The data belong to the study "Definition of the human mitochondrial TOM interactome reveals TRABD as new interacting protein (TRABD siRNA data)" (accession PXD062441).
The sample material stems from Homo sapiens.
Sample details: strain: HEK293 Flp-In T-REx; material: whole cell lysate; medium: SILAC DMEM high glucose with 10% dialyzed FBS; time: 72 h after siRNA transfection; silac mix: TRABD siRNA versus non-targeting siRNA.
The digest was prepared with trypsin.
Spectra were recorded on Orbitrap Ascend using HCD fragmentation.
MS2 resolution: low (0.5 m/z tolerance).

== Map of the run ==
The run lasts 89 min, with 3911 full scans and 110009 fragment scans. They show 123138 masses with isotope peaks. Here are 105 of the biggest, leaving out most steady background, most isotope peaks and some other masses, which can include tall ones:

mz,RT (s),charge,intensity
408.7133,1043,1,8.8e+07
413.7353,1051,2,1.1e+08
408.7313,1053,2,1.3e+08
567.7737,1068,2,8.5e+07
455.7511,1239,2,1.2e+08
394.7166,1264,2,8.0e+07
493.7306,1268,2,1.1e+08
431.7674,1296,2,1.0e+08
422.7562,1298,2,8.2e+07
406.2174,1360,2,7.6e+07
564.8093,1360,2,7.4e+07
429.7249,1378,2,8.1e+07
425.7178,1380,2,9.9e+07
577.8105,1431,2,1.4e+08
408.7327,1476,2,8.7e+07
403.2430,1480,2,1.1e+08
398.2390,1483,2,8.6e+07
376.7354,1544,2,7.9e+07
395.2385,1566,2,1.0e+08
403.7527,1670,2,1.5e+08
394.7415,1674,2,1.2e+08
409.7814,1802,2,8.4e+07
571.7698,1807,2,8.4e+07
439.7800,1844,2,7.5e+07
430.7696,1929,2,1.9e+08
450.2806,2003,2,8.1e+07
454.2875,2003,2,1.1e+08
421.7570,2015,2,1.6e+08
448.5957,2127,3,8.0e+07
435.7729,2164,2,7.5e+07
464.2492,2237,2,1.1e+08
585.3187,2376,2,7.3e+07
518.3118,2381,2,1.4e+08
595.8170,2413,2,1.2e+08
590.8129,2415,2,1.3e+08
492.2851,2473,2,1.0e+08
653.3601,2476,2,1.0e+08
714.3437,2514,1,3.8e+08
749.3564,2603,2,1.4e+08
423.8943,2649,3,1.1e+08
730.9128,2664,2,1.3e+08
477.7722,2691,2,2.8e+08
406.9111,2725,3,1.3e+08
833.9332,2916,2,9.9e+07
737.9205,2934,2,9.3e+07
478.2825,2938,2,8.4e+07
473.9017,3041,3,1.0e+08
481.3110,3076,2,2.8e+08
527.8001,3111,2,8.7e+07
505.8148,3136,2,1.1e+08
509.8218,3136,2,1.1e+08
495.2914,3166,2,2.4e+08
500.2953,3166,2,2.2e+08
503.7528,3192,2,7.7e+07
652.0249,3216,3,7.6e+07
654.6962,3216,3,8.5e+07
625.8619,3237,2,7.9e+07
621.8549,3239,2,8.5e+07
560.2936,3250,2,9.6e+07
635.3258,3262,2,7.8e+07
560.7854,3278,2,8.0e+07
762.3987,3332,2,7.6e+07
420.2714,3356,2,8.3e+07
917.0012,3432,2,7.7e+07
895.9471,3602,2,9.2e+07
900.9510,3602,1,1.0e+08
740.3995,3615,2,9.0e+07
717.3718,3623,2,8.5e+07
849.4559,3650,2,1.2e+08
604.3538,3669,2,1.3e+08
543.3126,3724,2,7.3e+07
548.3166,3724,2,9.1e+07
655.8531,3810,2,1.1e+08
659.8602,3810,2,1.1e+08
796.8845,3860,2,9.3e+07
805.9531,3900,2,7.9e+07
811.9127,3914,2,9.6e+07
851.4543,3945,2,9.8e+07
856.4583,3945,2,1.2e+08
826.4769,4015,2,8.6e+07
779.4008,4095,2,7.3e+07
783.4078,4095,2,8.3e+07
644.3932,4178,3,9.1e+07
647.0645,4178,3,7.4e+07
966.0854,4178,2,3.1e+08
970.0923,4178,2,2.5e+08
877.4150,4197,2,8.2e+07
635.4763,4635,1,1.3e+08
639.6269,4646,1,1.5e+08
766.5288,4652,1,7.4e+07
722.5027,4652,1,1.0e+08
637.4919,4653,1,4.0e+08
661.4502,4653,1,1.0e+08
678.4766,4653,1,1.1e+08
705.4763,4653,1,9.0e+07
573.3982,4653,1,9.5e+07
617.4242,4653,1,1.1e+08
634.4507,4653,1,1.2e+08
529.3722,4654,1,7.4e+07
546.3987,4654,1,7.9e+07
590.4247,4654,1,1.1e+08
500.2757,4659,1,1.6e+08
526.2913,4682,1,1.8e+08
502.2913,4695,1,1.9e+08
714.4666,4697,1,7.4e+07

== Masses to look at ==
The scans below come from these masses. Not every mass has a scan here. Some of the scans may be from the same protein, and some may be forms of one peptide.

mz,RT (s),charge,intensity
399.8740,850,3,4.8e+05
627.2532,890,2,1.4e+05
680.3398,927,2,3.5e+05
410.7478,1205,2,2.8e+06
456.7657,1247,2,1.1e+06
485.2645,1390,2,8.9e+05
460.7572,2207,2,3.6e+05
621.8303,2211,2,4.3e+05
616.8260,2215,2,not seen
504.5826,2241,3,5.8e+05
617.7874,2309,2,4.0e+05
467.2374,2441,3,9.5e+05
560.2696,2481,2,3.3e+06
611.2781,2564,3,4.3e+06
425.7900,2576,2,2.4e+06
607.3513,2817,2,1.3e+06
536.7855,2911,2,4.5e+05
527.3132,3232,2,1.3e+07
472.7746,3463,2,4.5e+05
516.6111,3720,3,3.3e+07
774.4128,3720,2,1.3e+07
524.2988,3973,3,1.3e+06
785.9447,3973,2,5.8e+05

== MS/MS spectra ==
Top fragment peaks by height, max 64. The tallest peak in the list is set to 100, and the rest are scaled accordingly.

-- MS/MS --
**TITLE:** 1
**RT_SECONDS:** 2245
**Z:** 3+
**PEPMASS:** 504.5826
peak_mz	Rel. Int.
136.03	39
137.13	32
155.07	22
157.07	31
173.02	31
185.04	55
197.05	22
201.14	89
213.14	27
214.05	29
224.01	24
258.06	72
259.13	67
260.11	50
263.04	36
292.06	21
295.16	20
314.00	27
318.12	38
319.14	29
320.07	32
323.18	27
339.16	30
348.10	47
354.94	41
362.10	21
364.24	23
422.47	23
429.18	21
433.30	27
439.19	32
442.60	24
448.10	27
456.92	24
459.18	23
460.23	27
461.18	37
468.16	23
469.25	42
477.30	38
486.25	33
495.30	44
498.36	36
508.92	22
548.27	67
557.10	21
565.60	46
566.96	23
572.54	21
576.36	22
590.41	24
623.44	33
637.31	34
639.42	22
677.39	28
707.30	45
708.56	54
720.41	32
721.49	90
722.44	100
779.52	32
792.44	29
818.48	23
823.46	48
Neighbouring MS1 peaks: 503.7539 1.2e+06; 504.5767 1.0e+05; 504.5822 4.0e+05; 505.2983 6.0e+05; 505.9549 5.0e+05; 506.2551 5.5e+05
Fragment annotation:
y1+ +R[Label:13C(6)15N(4)]: 185.04
y2+ +Y: 348.10
y3+ +E: 477.30
y4+ +A: 548.27
y5+ +E: 677.39
y6+ +D: 792.44
b6+: 720.41
y3-H2O+: 459.18
b2-H2O+: 224.01
b3-H2O+: 323.18
a2+: 214.05
b4-H2O+ or y3-NH3+: 460.23
Imm-Y: 136.03
Proposed sequence: QLVHELDEAEYR[Label:13C(6)15N(4)] (prob. 0.99)
From: Proteasome activator complex subunit 1 (PSME1, Q06323)

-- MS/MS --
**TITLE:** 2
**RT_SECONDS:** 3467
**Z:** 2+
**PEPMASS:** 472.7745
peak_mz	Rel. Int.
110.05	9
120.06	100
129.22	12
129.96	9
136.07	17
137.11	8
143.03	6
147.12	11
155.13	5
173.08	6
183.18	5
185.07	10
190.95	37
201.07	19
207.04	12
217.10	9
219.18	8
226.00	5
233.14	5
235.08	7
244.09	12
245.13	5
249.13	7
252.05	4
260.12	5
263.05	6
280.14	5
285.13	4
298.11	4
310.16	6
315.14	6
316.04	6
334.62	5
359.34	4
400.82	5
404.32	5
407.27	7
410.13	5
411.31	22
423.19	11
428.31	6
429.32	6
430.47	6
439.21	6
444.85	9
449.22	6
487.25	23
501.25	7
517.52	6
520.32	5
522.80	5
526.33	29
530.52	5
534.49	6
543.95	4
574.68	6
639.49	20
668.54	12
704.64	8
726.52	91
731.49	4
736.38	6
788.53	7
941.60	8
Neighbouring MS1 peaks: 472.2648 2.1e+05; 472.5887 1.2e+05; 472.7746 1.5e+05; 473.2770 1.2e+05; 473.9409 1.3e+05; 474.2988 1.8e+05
Fragment annotation:
y1+ +R[Label:13C(6)15N(4)]: 185.07
y2+ +I: 298.11
y3+ +I: 411.31
y4+ +D: 526.33
y5+ +I: 639.49
y6+ +S: 726.52
b2+ +AF: 219.18
y2-H2O+: 280.14
b2-H2O+: 201.07
Imm-F: 120.06
Proposed sequence: AFSIDIIR[Label:13C(6)15N(4)] (prob. 0.99)
From: Microtubule-actin cross-linking factor 1, isoforms 1/2/3/4/5 (MACF1, Q9UPN3)

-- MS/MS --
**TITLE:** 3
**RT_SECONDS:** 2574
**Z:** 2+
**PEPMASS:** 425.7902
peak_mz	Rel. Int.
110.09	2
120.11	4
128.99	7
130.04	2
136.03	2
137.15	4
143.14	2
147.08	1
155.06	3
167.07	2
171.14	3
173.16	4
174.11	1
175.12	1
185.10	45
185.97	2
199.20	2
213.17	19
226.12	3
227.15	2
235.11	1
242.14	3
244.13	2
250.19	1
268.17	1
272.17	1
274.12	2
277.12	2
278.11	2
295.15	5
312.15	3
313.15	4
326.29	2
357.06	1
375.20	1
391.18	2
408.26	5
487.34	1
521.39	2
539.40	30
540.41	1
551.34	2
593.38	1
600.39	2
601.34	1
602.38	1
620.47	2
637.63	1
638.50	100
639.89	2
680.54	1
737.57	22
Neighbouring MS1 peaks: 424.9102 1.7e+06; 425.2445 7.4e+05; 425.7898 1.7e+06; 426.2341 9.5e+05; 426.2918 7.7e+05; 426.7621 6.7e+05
Fragment annotation:
y1+ +R[Label:13C(6)15N(4)]: 185.10
y2+ +Q: 313.15
y4+ +LL: 539.40
y5+ +V: 638.50
y6+ +V: 737.57
b2+ +IV: 213.17
b3+ +V: 312.15
y2-H2O+: 295.15
y5-H2O+: 620.47
y4+ iso1: 540.41
Proposed sequence: IVVLLQR[Label:13C(6)15N(4)] (prob. 0.99)
From: Proteasome activator complex subunit 1 (PSME1, Q06323)

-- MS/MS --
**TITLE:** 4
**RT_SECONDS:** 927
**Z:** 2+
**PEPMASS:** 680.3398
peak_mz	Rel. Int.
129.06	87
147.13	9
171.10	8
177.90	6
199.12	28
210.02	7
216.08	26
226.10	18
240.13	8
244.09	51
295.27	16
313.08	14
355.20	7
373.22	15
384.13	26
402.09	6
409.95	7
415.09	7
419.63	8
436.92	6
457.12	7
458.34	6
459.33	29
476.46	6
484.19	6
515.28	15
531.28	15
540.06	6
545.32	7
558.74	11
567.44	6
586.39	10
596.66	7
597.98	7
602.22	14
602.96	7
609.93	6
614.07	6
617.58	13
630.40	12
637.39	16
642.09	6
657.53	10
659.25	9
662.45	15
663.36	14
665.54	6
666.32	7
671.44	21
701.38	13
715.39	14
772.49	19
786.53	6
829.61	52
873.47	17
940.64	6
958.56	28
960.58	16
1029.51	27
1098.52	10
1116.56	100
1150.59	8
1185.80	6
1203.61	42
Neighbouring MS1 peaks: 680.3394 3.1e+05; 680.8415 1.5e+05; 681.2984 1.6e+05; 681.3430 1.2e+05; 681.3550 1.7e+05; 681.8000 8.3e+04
Fragment annotation:
y1+ +K: 147.13
y3+ +EP: 373.22
y5+ +KE: 630.40
y6+ +A: 701.38
y7+ +A: 772.49
y8+ +G: 829.61
y9+ +E: 958.56
y10+ +A: 1029.51
y10++: 515.28
y11+ +S: 1116.56
y12+ +S: 1203.61
b4+: 402.09
b5+ +E: 531.28
b7+ +GA: 659.25
y3-H2O+: 355.20
y4-H2O+: 484.19
y9-H2O+: 940.64
b2-H2O+: 226.10
b3-H2O+: 313.08
b4-H2O+: 384.13
b11-H2O+: 1098.52
a1+: 129.06
a2+: 216.08
b2+ or y2+: 244.09
y11++ or b11++: 558.74
precursor-H2O++: 671.44
Proposed sequence: [Carbamidomethyl]-VSSAEGAAKEEPK (prob. 0.85); or other (prob. 0.15)
From: Non-histone chromosomal protein HMG-14 (HMGN1, P05114)

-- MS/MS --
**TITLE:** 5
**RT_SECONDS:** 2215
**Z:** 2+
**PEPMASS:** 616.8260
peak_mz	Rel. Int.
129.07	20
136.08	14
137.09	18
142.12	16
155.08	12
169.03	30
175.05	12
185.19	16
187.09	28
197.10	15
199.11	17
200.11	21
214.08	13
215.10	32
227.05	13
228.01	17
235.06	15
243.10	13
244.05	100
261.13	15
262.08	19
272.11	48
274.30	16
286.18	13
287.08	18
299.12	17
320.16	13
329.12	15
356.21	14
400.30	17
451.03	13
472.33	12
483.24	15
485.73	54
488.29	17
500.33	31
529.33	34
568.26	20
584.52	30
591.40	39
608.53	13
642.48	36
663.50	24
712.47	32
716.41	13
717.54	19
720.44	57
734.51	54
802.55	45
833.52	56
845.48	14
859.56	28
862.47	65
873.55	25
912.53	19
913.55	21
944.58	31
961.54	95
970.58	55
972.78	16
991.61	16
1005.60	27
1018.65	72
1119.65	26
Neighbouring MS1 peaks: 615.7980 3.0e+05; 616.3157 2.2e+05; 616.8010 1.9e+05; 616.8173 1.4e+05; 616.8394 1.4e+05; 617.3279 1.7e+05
Fragment annotation:
y1+ +R: 175.05
y2+ +S: 262.08
y5+ +SLE: 591.40
y6+ +E: 720.44
y7+ +L: 833.52
y8+ +Q: 961.54
y9+ +G: 1018.65
y10+ +T: 1119.65
b2+ +IT: 215.10
b3+ +G: 272.11
b4+ +Q: 400.30
b6+ +LE: 642.48
b7-NH3+: 712.47
Proposed sequence: ITGQLESLESR (prob. 0.99)
From: Microtubule-actin cross-linking factor 1, isoforms 1/2/3/4/5 (MACF1, Q9UPN3)

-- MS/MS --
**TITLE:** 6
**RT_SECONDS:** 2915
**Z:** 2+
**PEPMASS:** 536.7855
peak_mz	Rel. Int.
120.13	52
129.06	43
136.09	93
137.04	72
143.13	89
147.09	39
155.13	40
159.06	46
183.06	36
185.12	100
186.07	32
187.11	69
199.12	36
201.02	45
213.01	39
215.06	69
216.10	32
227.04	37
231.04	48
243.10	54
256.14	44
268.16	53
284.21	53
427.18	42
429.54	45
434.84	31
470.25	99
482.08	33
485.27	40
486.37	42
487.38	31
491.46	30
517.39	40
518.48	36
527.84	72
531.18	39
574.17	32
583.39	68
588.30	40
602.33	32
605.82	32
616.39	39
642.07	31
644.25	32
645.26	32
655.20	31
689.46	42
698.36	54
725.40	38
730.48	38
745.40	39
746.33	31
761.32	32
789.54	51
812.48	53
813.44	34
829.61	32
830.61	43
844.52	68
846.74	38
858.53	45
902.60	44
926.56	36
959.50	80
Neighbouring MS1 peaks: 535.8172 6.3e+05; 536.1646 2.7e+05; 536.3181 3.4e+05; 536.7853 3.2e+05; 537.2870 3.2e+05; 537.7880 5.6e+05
Fragment annotation:
y1+ +R[Label:13C(6)15N(4)]: 185.12
y2+ +V: 284.21
y4+ +GE: 470.25
y5+ +L: 583.39
y6+ +F: 730.48
y7+ +N: 844.52
y8+ +D: 959.50
precursor-H2O++: 527.84
Imm-F: 120.13
Proposed sequence: LDNFLGEVR[Label:13C(6)15N(4)] (prob. 0.99)
From: Microtubule-actin cross-linking factor 1, isoforms 1/2/3/4/5 (MACF1, Q9UPN3)

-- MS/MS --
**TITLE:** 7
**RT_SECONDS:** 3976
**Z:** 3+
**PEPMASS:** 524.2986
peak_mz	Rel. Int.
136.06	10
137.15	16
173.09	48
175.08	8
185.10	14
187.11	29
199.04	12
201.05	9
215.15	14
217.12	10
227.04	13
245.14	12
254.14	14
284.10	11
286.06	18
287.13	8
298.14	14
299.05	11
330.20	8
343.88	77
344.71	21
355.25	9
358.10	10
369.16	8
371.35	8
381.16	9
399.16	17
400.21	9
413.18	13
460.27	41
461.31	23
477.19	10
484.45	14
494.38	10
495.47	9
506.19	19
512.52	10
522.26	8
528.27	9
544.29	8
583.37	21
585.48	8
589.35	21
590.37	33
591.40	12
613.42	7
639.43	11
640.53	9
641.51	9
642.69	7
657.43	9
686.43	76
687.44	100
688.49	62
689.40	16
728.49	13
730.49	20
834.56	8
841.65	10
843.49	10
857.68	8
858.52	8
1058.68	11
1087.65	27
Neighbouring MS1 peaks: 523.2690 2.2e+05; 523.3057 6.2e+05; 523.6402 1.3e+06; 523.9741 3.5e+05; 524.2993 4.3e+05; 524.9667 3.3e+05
Fragment annotation:
y2+ +VK[Label:13C(6)15N(2)]: 254.14
y3+ +D: 369.16
y5+ +VD: 583.37
y6+ +F: 730.49
y7+ +I: 843.49
b2+ +SI: 201.05
b6+: 728.49
b7+ +I: 841.65
y1-H2O+: 137.15
b3-H2O+: 330.20
a2+: 173.09
b4+ or y4+: 484.45
y9+ or b9+: 1087.65
Proposed sequence: SIFK[Label:13C(6)15N(2)]PFIFVDDVK[Label:13C(6)15N(2)] (prob. 0.99)
From: Secernin-1 (SCRN1, Q12765)

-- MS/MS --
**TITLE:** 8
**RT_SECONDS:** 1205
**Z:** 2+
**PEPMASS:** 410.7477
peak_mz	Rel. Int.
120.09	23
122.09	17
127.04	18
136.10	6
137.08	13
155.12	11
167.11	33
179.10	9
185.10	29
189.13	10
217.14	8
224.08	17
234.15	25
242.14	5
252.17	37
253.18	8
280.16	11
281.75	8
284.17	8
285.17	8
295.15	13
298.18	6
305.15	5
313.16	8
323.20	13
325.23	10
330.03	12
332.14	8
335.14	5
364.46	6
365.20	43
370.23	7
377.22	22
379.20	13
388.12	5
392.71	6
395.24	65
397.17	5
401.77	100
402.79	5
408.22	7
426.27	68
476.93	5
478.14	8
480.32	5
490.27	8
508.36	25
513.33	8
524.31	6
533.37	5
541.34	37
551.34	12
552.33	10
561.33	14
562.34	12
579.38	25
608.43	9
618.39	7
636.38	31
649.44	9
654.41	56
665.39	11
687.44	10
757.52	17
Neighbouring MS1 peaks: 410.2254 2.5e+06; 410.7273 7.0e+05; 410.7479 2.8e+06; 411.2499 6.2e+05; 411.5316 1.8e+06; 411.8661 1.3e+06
Fragment annotation:
y1+ +R[Label:13C(6)15N(4)]: 185.10
y2+ +G: 242.14
y3+ +A: 313.16
y4+ +L: 426.27
y5+ +D: 541.34
y6+ +L: 654.41
b2+ +R[Label:13C(6)15N(4)]L: 280.16
b3+ +D: 395.24
b4+ +L: 508.36
b5+ +A: 579.38
b6+ +G: 636.38
y1-H2O+: 167.11
y2-H2O+: 224.08
y3-H2O+: 295.15
y5-NH3+: 524.31
b3-H2O+: 377.22
b4-H2O+: 490.27
b5-H2O+: 561.33
b6-H2O+: 618.39
a2+: 252.17
a4+: 480.32
a5+: 551.34
a6+: 608.43
precursor-H2O++: 401.77
Proposed sequence: R[Label:13C(6)15N(4)]LDLAGR[Label:13C(6)15N(4)] (prob. 0.60); or R[Label:13C(6)15N(4)]IDIAGR[Label:13C(6)15N(4)] (prob. 0.30); or R[Label:13C(6)15N(4)]LDIAGR[Label:13C(6)15N(4)] (prob. 0.10)
I/L variants: identical fragment masses.
From: Actin, cytoplasmic 2 (ACTG1, P63261) (or a close relative)

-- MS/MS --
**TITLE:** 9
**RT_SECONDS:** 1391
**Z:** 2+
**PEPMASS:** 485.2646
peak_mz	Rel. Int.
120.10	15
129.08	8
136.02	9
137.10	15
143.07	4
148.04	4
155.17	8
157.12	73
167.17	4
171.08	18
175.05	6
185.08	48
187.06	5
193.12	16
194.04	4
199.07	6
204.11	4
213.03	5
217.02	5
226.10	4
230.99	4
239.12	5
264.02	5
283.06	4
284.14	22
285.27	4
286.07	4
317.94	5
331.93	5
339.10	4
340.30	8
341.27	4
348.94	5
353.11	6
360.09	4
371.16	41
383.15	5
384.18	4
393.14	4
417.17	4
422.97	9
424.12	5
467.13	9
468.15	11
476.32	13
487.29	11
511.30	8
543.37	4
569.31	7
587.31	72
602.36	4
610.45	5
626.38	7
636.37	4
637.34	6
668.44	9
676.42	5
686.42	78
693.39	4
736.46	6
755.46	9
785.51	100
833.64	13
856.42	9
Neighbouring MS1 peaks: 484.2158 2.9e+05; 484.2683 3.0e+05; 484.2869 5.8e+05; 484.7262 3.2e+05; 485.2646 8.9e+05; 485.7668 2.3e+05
Fragment annotation:
y3+ +GER[Label:13C(6)15N(4)]: 371.16
y5+ +TD: 587.31
y6+ +V: 686.42
y7+ +V: 785.51
b3+ +AIV: 284.14
b4+ +V: 383.15
y3-H2O+: 353.11
y4-H2O+: 468.15
y5-H2O+: 569.31
y6-H2O+: 668.44
a2+: 157.12
y1+ or b2+: 185.08
precursor-H2O++: 476.32
Proposed sequence: AIVVTDGER[Label:13C(6)15N(4)] (prob. 0.99)
From: NADP-dependent malic enzyme (ME1, P48163)

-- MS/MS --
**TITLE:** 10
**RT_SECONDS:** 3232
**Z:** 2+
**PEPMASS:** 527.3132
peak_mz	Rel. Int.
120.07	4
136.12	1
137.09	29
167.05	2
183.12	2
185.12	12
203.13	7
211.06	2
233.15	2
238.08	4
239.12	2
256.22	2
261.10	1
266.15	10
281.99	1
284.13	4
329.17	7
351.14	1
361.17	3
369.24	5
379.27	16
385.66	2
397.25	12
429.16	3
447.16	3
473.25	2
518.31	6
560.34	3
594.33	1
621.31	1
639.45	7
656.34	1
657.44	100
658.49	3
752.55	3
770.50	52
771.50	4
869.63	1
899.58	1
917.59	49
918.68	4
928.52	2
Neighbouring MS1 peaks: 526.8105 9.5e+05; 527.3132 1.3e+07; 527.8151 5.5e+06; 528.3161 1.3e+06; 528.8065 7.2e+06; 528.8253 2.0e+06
Fragment annotation:
y1+ +R[Label:13C(6)15N(4)]: 185.12
y3+ +FD: 447.16
y4+ +L: 560.34
y5+ +P: 657.44
y5++: 329.17
y6+ +L: 770.50
y7+ +F: 917.59
b2+ +K[Label:13C(6)15N(2)]F: 284.13
b3+ +L: 397.25
y3-H2O+: 429.16
y5-H2O+: 639.45
y6-H2O+: 752.55
b2-H2O+: 266.15
b3-H2O+: 379.27
a3+: 369.24
precursor-H2O++: 518.31
Imm-F: 120.07
y5+ iso1: 658.49
y6+ iso1: 771.50
y7+ iso1: 918.68
Proposed sequence: K[Label:13C(6)15N(2)]FLPLFDR[Label:13C(6)15N(4)] (prob. 0.99)
From: 10 kDa heat shock protein, mitochondrial (HSPE1, P61604)

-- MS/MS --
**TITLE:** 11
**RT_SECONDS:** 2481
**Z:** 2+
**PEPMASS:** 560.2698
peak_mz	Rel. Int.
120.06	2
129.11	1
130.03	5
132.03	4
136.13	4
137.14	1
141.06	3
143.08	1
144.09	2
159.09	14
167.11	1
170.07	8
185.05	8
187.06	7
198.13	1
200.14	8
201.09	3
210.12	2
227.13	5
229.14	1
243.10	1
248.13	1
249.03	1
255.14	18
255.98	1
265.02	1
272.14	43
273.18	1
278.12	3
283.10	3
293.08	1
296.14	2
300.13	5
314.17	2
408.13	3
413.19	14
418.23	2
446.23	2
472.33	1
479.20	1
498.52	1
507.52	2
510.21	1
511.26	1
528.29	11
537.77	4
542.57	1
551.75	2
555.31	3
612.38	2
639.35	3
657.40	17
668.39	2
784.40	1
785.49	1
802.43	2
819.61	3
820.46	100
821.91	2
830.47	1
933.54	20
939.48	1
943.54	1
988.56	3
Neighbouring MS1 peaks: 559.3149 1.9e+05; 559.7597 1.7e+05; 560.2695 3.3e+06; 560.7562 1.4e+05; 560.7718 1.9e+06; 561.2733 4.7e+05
Fragment annotation:
y1+ +R[Label:13C(6)15N(4)]: 185.05
y2+ +E: 314.17
y3+ +V: 413.19
y4+ +D: 528.29
y5+ +E: 657.40
y6+ +Y: 820.46
y7+ +I: 933.54
b2+ +WI: 300.13
y5-H2O+: 639.35
y6-H2O+: 802.43
a2+: 272.14
Imm-Y: 136.13
Proposed sequence: WIYEDVER[Label:13C(6)15N(4)] (prob. 0.99)
From: Calumenin (CALU, O43852)

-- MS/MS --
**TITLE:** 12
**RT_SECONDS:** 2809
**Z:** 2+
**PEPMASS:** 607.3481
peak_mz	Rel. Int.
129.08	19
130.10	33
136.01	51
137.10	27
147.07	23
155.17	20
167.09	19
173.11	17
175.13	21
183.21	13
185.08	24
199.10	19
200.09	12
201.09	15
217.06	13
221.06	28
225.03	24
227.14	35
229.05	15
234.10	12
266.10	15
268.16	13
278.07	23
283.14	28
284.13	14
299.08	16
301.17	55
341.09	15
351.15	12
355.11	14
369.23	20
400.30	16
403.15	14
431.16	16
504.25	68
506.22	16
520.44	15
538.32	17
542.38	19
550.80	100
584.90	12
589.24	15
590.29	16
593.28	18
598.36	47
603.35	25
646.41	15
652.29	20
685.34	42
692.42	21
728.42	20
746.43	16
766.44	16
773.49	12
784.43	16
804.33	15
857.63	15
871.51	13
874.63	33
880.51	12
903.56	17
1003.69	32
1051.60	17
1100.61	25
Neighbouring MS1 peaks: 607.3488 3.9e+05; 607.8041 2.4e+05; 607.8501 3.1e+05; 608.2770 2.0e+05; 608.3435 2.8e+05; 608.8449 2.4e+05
Fragment annotation:
y1+ +K[Label:13C(6)15N(2)]: 155.17
y2+ +L: 268.16
y3+ +T: 369.23
y6+ +TYI: 746.43
y7+ +Q: 874.63
y8+ +E: 1003.69
y9+ +P: 1100.61
y9++: 550.80
a2+: 183.21
precursor-H2O++: 598.36
Imm-Y: 136.01
Proposed sequence: IPEQTYITLK[Label:13C(6)15N(2)] (prob. 0.99)
From: Centrosomal protein of 170 kDa (CEP170, Q5SW79)

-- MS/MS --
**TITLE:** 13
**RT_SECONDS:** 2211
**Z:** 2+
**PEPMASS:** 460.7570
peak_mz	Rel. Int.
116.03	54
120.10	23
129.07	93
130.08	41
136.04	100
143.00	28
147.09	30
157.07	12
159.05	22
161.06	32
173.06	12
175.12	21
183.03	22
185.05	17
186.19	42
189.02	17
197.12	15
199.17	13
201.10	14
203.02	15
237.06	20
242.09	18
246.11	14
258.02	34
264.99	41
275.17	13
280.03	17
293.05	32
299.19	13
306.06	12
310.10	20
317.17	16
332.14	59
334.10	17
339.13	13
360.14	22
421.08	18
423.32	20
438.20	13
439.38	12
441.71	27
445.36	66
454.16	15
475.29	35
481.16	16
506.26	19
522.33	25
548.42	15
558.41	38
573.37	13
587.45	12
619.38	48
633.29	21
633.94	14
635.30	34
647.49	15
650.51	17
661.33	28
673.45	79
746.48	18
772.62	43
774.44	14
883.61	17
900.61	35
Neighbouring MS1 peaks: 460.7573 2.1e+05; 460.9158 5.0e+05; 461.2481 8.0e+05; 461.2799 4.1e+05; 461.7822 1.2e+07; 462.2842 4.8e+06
Fragment annotation:
y1+ +K: 147.09
y3+ +YL: 423.32
y4+ +V: 522.33
y5+ +P: 619.38
b2+ +SD: 203.02
b6+: 661.33
b7+ +L: 774.44
y1-H2O+: 129.07
y2-H2O+: 242.09
b2-H2O+: 185.05
a2+: 175.12
Imm-Y: 136.04
Proposed sequence: SDVPVYLK (prob. 0.99)
From: Centrosomal protein of 170 kDa (CEP170, Q5SW79)

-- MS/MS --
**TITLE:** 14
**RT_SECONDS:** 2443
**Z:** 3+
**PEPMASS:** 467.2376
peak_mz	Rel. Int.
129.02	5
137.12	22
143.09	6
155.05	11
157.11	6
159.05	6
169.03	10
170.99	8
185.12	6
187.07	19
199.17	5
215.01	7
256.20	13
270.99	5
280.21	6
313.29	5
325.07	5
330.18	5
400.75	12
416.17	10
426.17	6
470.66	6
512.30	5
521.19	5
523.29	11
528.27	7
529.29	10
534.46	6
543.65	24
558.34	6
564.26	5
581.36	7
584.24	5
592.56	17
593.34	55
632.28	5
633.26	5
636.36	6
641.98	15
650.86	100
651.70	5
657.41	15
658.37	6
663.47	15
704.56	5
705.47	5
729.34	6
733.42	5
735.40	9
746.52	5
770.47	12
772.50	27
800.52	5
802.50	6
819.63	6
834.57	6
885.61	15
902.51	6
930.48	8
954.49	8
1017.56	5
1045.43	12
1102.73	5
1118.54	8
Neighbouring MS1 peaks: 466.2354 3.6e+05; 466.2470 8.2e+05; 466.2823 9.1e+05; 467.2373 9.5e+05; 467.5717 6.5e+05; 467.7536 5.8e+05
Fragment annotation:
y1+ +K[Label:13C(6)15N(2)]: 155.05
y2+ +T: 256.20
y3+ +C[Carbamidomethyl]: 416.17
y4+ +L: 529.29
y8++: 543.65
y9++ +V: 593.34
y10++ +D: 650.86
b2+ +VD: 215.01
y1-H2O+: 137.12
y4-NH3+: 512.30
y10-H2O++: 641.98
a2+: 187.07
Proposed sequence: VDVFR[Label:13C(6)15N(4)]EDLC[Carbamidomethyl]TK[Label:13C(6)15N(2)] (prob. 0.99)
From: Proteasome activator complex subunit 1 (PSME1, Q06323)

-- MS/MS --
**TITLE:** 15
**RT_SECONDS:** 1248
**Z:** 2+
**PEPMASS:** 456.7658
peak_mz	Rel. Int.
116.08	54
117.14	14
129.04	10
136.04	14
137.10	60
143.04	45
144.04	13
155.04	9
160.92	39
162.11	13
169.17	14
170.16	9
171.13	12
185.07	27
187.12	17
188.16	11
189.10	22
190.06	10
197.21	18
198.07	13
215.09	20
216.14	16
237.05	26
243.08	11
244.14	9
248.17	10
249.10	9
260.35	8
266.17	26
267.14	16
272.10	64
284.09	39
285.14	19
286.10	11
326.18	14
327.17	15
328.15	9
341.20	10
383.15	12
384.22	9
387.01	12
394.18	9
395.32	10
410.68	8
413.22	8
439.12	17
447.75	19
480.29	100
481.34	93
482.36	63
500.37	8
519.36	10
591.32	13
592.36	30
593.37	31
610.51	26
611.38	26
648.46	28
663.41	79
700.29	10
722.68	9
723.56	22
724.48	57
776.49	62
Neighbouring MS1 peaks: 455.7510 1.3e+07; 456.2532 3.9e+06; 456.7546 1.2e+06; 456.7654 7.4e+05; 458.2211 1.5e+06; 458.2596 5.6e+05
Fragment annotation:
y1+ +R[Label:13C(6)15N(4)]: 185.07
y2+ +S: 272.10
y3+ +D: 387.01
y4+ +I: 500.37
y5+ +Y: 663.41
y6+ +L: 776.49
b3+ +K[Label:13C(6)15N(2)]LY: 413.22
b3-H2O+: 395.32
precursor-H2O++: 447.75
Imm-Y: 136.04
Proposed sequence: K[Label:13C(6)15N(2)]LYIDSR[Label:13C(6)15N(4)] (prob. 0.99)
From: Vesicle-trafficking protein SEC22b (SEC22B, O75396)

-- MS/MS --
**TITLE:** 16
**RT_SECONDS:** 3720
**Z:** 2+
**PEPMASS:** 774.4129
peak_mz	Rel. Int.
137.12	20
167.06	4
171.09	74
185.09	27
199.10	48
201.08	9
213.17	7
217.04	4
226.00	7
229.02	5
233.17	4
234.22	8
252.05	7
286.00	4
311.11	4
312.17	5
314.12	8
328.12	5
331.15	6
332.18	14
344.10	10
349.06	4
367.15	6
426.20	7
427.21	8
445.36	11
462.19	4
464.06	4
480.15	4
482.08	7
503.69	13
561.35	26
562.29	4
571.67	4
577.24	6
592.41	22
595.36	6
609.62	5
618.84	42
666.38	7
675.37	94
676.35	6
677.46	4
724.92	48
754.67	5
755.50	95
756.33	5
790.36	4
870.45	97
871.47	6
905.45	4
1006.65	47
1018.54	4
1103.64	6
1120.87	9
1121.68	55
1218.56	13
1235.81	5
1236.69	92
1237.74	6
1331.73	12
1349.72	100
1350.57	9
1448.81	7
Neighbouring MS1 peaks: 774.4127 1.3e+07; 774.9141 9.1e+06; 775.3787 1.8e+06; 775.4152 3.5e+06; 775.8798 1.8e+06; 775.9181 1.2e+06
Fragment annotation:
y1+ +R[Label:13C(6)15N(4)]: 185.09
y2+ +F: 332.18
y3+ +L: 445.36
y4+ +F: 592.41
y5+ +Y: 755.50
y6+ +D: 870.45
y7+ +K[Label:13C(6)15N(2)]: 1006.65
y7++: 503.69
y8+ +D: 1121.68
y8++: 561.35
y9+ +D: 1236.69
y9++: 618.84
y10+ +L: 1349.72
y10++: 675.37
y11+ +V: 1448.81
y11++: 724.92
b2+ +VV: 199.10
b3+ +L: 312.17
y2-H2O+: 314.12
y9-H2O+: 1218.56
y10-H2O+: 1331.73
y10-H2O++: 666.38
a2+: 171.09
y5+ iso1: 756.33
y6+ iso1: 871.47
y9+ iso1: 1237.74
y10+ iso1: 1350.57
Proposed sequence: VVLDDK[Label:13C(6)15N(2)]DYFLFR[Label:13C(6)15N(4)] (prob. 0.99)
From: 10 kDa heat shock protein, mitochondrial (HSPE1, P61604)

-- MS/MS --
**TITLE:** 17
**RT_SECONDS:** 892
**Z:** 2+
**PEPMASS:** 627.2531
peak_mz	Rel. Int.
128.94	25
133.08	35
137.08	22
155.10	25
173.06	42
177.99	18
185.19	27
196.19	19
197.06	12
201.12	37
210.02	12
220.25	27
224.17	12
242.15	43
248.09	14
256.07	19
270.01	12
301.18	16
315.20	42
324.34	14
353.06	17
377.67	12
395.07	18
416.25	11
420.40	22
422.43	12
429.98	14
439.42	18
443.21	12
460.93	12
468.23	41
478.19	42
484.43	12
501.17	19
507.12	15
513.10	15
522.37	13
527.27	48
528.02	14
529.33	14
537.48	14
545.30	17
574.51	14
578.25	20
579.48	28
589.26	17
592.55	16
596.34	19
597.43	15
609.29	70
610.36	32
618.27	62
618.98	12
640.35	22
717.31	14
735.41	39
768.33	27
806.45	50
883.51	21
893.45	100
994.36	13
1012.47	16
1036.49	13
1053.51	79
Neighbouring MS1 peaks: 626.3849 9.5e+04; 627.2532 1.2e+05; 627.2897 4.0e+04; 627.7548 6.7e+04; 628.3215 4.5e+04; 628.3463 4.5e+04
Fragment annotation:
y1+ +K[Label:13C(6)15N(2)]: 155.10
y3+ +C[Carbamidomethyl]Y: 478.19
y5+ +EQ: 735.41
y6+ +A: 806.45
y7+ +S: 893.45
y8+ +C[Carbamidomethyl]: 1053.51
y8++: 527.27
b2+ +AE: 201.12
y1-H2O+: 137.08
y2-NH3+: 301.18
y4-NH3+: 589.26
y8-NH3+: 1036.49
b5-H2O+: 501.17
a2+: 173.06
precursor-H2O++: 618.27
Proposed sequence: AEC[Carbamidomethyl]SAEQC[Carbamidomethyl]YK[Label:13C(6)15N(2)] (prob. 0.99)
From: NADP-dependent malic enzyme (ME1, P48163)

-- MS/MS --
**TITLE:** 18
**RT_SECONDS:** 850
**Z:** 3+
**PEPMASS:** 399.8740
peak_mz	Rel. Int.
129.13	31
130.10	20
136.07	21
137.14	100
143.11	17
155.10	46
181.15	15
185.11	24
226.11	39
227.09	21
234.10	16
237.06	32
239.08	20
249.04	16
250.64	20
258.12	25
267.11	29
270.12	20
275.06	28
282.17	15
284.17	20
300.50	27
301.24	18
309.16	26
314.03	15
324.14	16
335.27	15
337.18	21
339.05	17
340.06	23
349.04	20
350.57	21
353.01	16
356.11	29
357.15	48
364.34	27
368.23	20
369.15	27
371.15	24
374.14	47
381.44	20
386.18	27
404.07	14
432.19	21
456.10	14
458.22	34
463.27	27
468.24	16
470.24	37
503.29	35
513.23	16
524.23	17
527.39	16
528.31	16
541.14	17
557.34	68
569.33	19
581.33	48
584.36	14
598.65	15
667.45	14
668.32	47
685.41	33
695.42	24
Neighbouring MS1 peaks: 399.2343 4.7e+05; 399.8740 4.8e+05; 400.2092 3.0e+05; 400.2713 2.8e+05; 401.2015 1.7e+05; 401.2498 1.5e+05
Fragment annotation:
y1+ +K[Label:13C(6)15N(2)]: 155.10
y2+ +D: 270.12
y3+ +S: 357.15
y4+ +L: 470.24
y6+ +PQ: 695.42
b2+ +VH: 237.06
b3+ +H: 374.14
b4+ +E: 503.29
y1-H2O+: 137.14
Proposed sequence: VHHEPQLSDK[Label:13C(6)15N(2)] (prob. 0.99)
From: Calumenin (CALU, O43852)

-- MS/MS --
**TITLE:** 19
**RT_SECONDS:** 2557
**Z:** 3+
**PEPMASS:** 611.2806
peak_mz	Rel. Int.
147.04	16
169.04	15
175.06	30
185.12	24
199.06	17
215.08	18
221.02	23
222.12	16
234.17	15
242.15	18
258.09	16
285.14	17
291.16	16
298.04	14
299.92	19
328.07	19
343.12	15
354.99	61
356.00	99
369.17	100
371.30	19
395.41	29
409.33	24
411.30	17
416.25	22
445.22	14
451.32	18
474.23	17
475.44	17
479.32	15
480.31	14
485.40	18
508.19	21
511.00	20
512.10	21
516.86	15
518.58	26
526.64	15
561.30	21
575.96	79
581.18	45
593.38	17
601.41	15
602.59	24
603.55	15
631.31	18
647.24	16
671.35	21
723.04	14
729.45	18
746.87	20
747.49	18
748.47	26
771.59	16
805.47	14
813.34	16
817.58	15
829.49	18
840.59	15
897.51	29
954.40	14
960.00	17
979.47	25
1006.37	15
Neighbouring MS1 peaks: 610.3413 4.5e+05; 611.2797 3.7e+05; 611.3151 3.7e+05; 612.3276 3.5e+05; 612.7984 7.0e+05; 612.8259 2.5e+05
Fragment annotation:
y1+ +R[Label:13C(6)15N(4)]: 185.12
y3+ +PS: 369.17
y5+ +PD: 581.18
y8+ +TGT: 840.59
y14++: 829.49
b2+ +SS: 175.06
a2+: 147.04
y10++ or b10++: 575.96
Proposed sequence: SSPC[Carbamidomethyl]IHYFTGTPDPSR[Label:13C(6)15N(4)] (prob. 0.50); or other (prob. 0.50)
From: Secernin-1 (SCRN1, Q12765), if the peptide is right

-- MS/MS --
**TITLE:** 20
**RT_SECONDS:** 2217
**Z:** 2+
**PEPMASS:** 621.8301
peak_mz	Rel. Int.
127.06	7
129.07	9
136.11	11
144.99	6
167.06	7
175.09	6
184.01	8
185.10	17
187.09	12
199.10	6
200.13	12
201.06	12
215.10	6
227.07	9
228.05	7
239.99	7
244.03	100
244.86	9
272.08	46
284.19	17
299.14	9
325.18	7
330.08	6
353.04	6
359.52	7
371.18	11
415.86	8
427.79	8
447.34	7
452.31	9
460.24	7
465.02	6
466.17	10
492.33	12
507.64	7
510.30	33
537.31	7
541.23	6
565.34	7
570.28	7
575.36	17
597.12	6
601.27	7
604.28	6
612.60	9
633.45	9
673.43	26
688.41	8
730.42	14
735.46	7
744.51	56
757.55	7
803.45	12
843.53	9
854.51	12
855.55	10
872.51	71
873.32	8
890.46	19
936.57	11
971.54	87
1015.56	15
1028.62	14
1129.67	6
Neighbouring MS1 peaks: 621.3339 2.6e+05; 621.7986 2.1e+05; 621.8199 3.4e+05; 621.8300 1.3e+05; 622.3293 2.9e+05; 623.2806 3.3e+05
Against scan 5, this peptide measures about 10.01 Da heavier. The peaks in common include scan 5's b2+. Moved by the same mass: that scan's y1+ to 185.10, y5+ to 601.27, y6+ to 730.42, y7+ to 843.53, y8+ to 971.54.
Fragment annotation:
y1+ +R[Label:13C(6)15N(4)]: 185.10
y5+: 601.27
y6+ +E: 730.42
y7+ +L: 843.53
y8+ +Q: 971.54
y9+ +G: 1028.62
y10+ +T: 1129.67
y10++: 565.34
b2+ +IT: 215.10
y1-H2O+: 167.06
a2+: 187.09
a3+: 244.03
y2+ or b3+: 272.08
Proposed sequence: ITGQLESLESR[Label:13C(6)15N(4)] (prob. 0.99)
From: Microtubule-actin cross-linking factor 1, isoforms 1/2/3/4/5 (MACF1, Q9UPN3)

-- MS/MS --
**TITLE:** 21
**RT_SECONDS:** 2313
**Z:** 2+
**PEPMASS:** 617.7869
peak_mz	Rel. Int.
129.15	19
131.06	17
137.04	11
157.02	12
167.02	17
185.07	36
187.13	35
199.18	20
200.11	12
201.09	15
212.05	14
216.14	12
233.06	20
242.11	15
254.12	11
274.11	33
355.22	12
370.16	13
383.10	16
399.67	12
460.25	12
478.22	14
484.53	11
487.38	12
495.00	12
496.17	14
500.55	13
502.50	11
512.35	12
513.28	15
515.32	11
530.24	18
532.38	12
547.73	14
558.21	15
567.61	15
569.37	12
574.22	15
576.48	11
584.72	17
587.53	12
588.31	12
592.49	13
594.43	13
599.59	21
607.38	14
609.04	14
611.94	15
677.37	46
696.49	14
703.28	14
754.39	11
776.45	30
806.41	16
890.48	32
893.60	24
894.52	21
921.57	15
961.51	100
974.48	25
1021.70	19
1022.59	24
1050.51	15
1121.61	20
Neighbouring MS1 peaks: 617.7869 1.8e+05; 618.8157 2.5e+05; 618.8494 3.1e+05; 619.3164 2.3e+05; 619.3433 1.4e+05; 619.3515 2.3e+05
Fragment annotation:
y1+ +R[Label:13C(6)15N(4)]: 185.07
y2+ +G: 242.11
y4+ +GA: 370.16
y5+ +C[Carbamidomethyl]: 530.24
y6+ +F: 677.37
y7+ +V: 776.45
y8+ +N: 890.48
y9+ +A: 961.51
y10+ +C[Carbamidomethyl]: 1121.61
b2+ +IC[Carbamidomethyl]: 274.11
b10+: 1050.51
y5-NH3+: 513.28
precursor-H2O++: 609.04
Proposed sequence: IC[Carbamidomethyl]ANVFC[Carbamidomethyl]GAGR[Label:13C(6)15N(4)] (prob. 0.99)
From: Follistatin-related protein 1 (FSTL1, Q12841)

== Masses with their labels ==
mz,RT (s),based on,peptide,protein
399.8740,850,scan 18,VHHEPQLSDK[Label:13C(6)15N(2)],CALU
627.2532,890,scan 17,AEC[Carbamidomethyl]SAEQC[Carbamidomethyl]YK[Label:13C(6)15N(2)],ME1
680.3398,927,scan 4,[Carbamidomethyl]-VSSAEGAAKEEPK,HMGN1
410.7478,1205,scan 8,R[Label:13C(6)15N(4)]LDLAGR[Label:13C(6)15N(4)] (I or L uncertain),ACTG1 (or a close relative)
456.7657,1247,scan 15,K[Label:13C(6)15N(2)]LYIDSR[Label:13C(6)15N(4)],SEC22B
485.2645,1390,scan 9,AIVVTDGER[Label:13C(6)15N(4)],ME1
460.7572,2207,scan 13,SDVPVYLK,CEP170
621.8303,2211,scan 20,ITGQLESLESR[Label:13C(6)15N(4)],MACF1
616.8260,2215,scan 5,ITGQLESLESR,MACF1
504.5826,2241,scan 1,QLVHELDEAEYR[Label:13C(6)15N(4)],PSME1
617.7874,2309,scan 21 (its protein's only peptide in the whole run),IC[Carbamidomethyl]ANVFC[Carbamidomethyl]GAGR[Label:13C(6)15N(4)],FSTL1 (rests on one peptide)
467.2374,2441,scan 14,VDVFR[Label:13C(6)15N(4)]EDLC[Carbamidomethyl]TK[Label:13C(6)15N(2)],PSME1
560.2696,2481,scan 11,WIYEDVER[Label:13C(6)15N(4)],CALU
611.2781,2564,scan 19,SSPC[Carbamidomethyl]IHYFTGTPDPSR[Label:13C(6)15N(4)] (only a guess),"SCRN1, if the peptide is right"
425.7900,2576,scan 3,IVVLLQR[Label:13C(6)15N(4)],PSME1
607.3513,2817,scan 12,IPEQTYITLK[Label:13C(6)15N(2)],CEP170
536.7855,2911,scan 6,LDNFLGEVR[Label:13C(6)15N(4)],MACF1
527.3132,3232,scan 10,K[Label:13C(6)15N(2)]FLPLFDR[Label:13C(6)15N(4)],HSPE1
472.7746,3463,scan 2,AFSIDIIR[Label:13C(6)15N(4)],MACF1
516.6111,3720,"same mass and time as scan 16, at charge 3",VVLDDK[Label:13C(6)15N(2)]DYFLFR[Label:13C(6)15N(4)],HSPE1
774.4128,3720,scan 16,VVLDDK[Label:13C(6)15N(2)]DYFLFR[Label:13C(6)15N(4)],HSPE1
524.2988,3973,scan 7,SIFK[Label:13C(6)15N(2)]PFIFVDDVK[Label:13C(6)15N(2)],SCRN1
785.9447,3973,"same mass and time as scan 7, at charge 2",SIFK[Label:13C(6)15N(2)]PFIFVDDVK[Label:13C(6)15N(2)],SCRN1

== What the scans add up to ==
- Scans 1, 3 and 14: 3 peptides of Proteasome activator complex subunit 1 (PSME1, Q06323). These scans cover residues 14-24, 110-116 and 199-210 of its 249 residues.
- Scans 2, 5, 6 and 20: 3 peptides of Microtubule-actin cross-linking factor 1, isoforms 1/2/3/4/5 (MACF1, Q9UPN3). These scans cover residues 5423-5433, 5716-5723 and 6631-6639 of its 7388 residues.
- Scans 9 and 17: 2 peptides of NADP-dependent malic enzyme (ME1, P48163). These scans cover residues 147-155 and 413-422 of its 572 residues.
- Scans 10 and 16: 2 peptides of 10 kDa heat shock protein, mitochondrial (HSPE1, P61604). These scans cover residues 8-15 and 81-92 of its 102 residues.
- Scans 11 and 18: 2 peptides of Calumenin (CALU, O43852). These scans cover residues 28-37 and 104-111 of its 315 residues.
- Scans 12 and 13: 2 peptides of Centrosomal protein of 170 kDa (CEP170, Q5SW79). These scans cover residues 73-82 and 359-366 of its 1584 residues.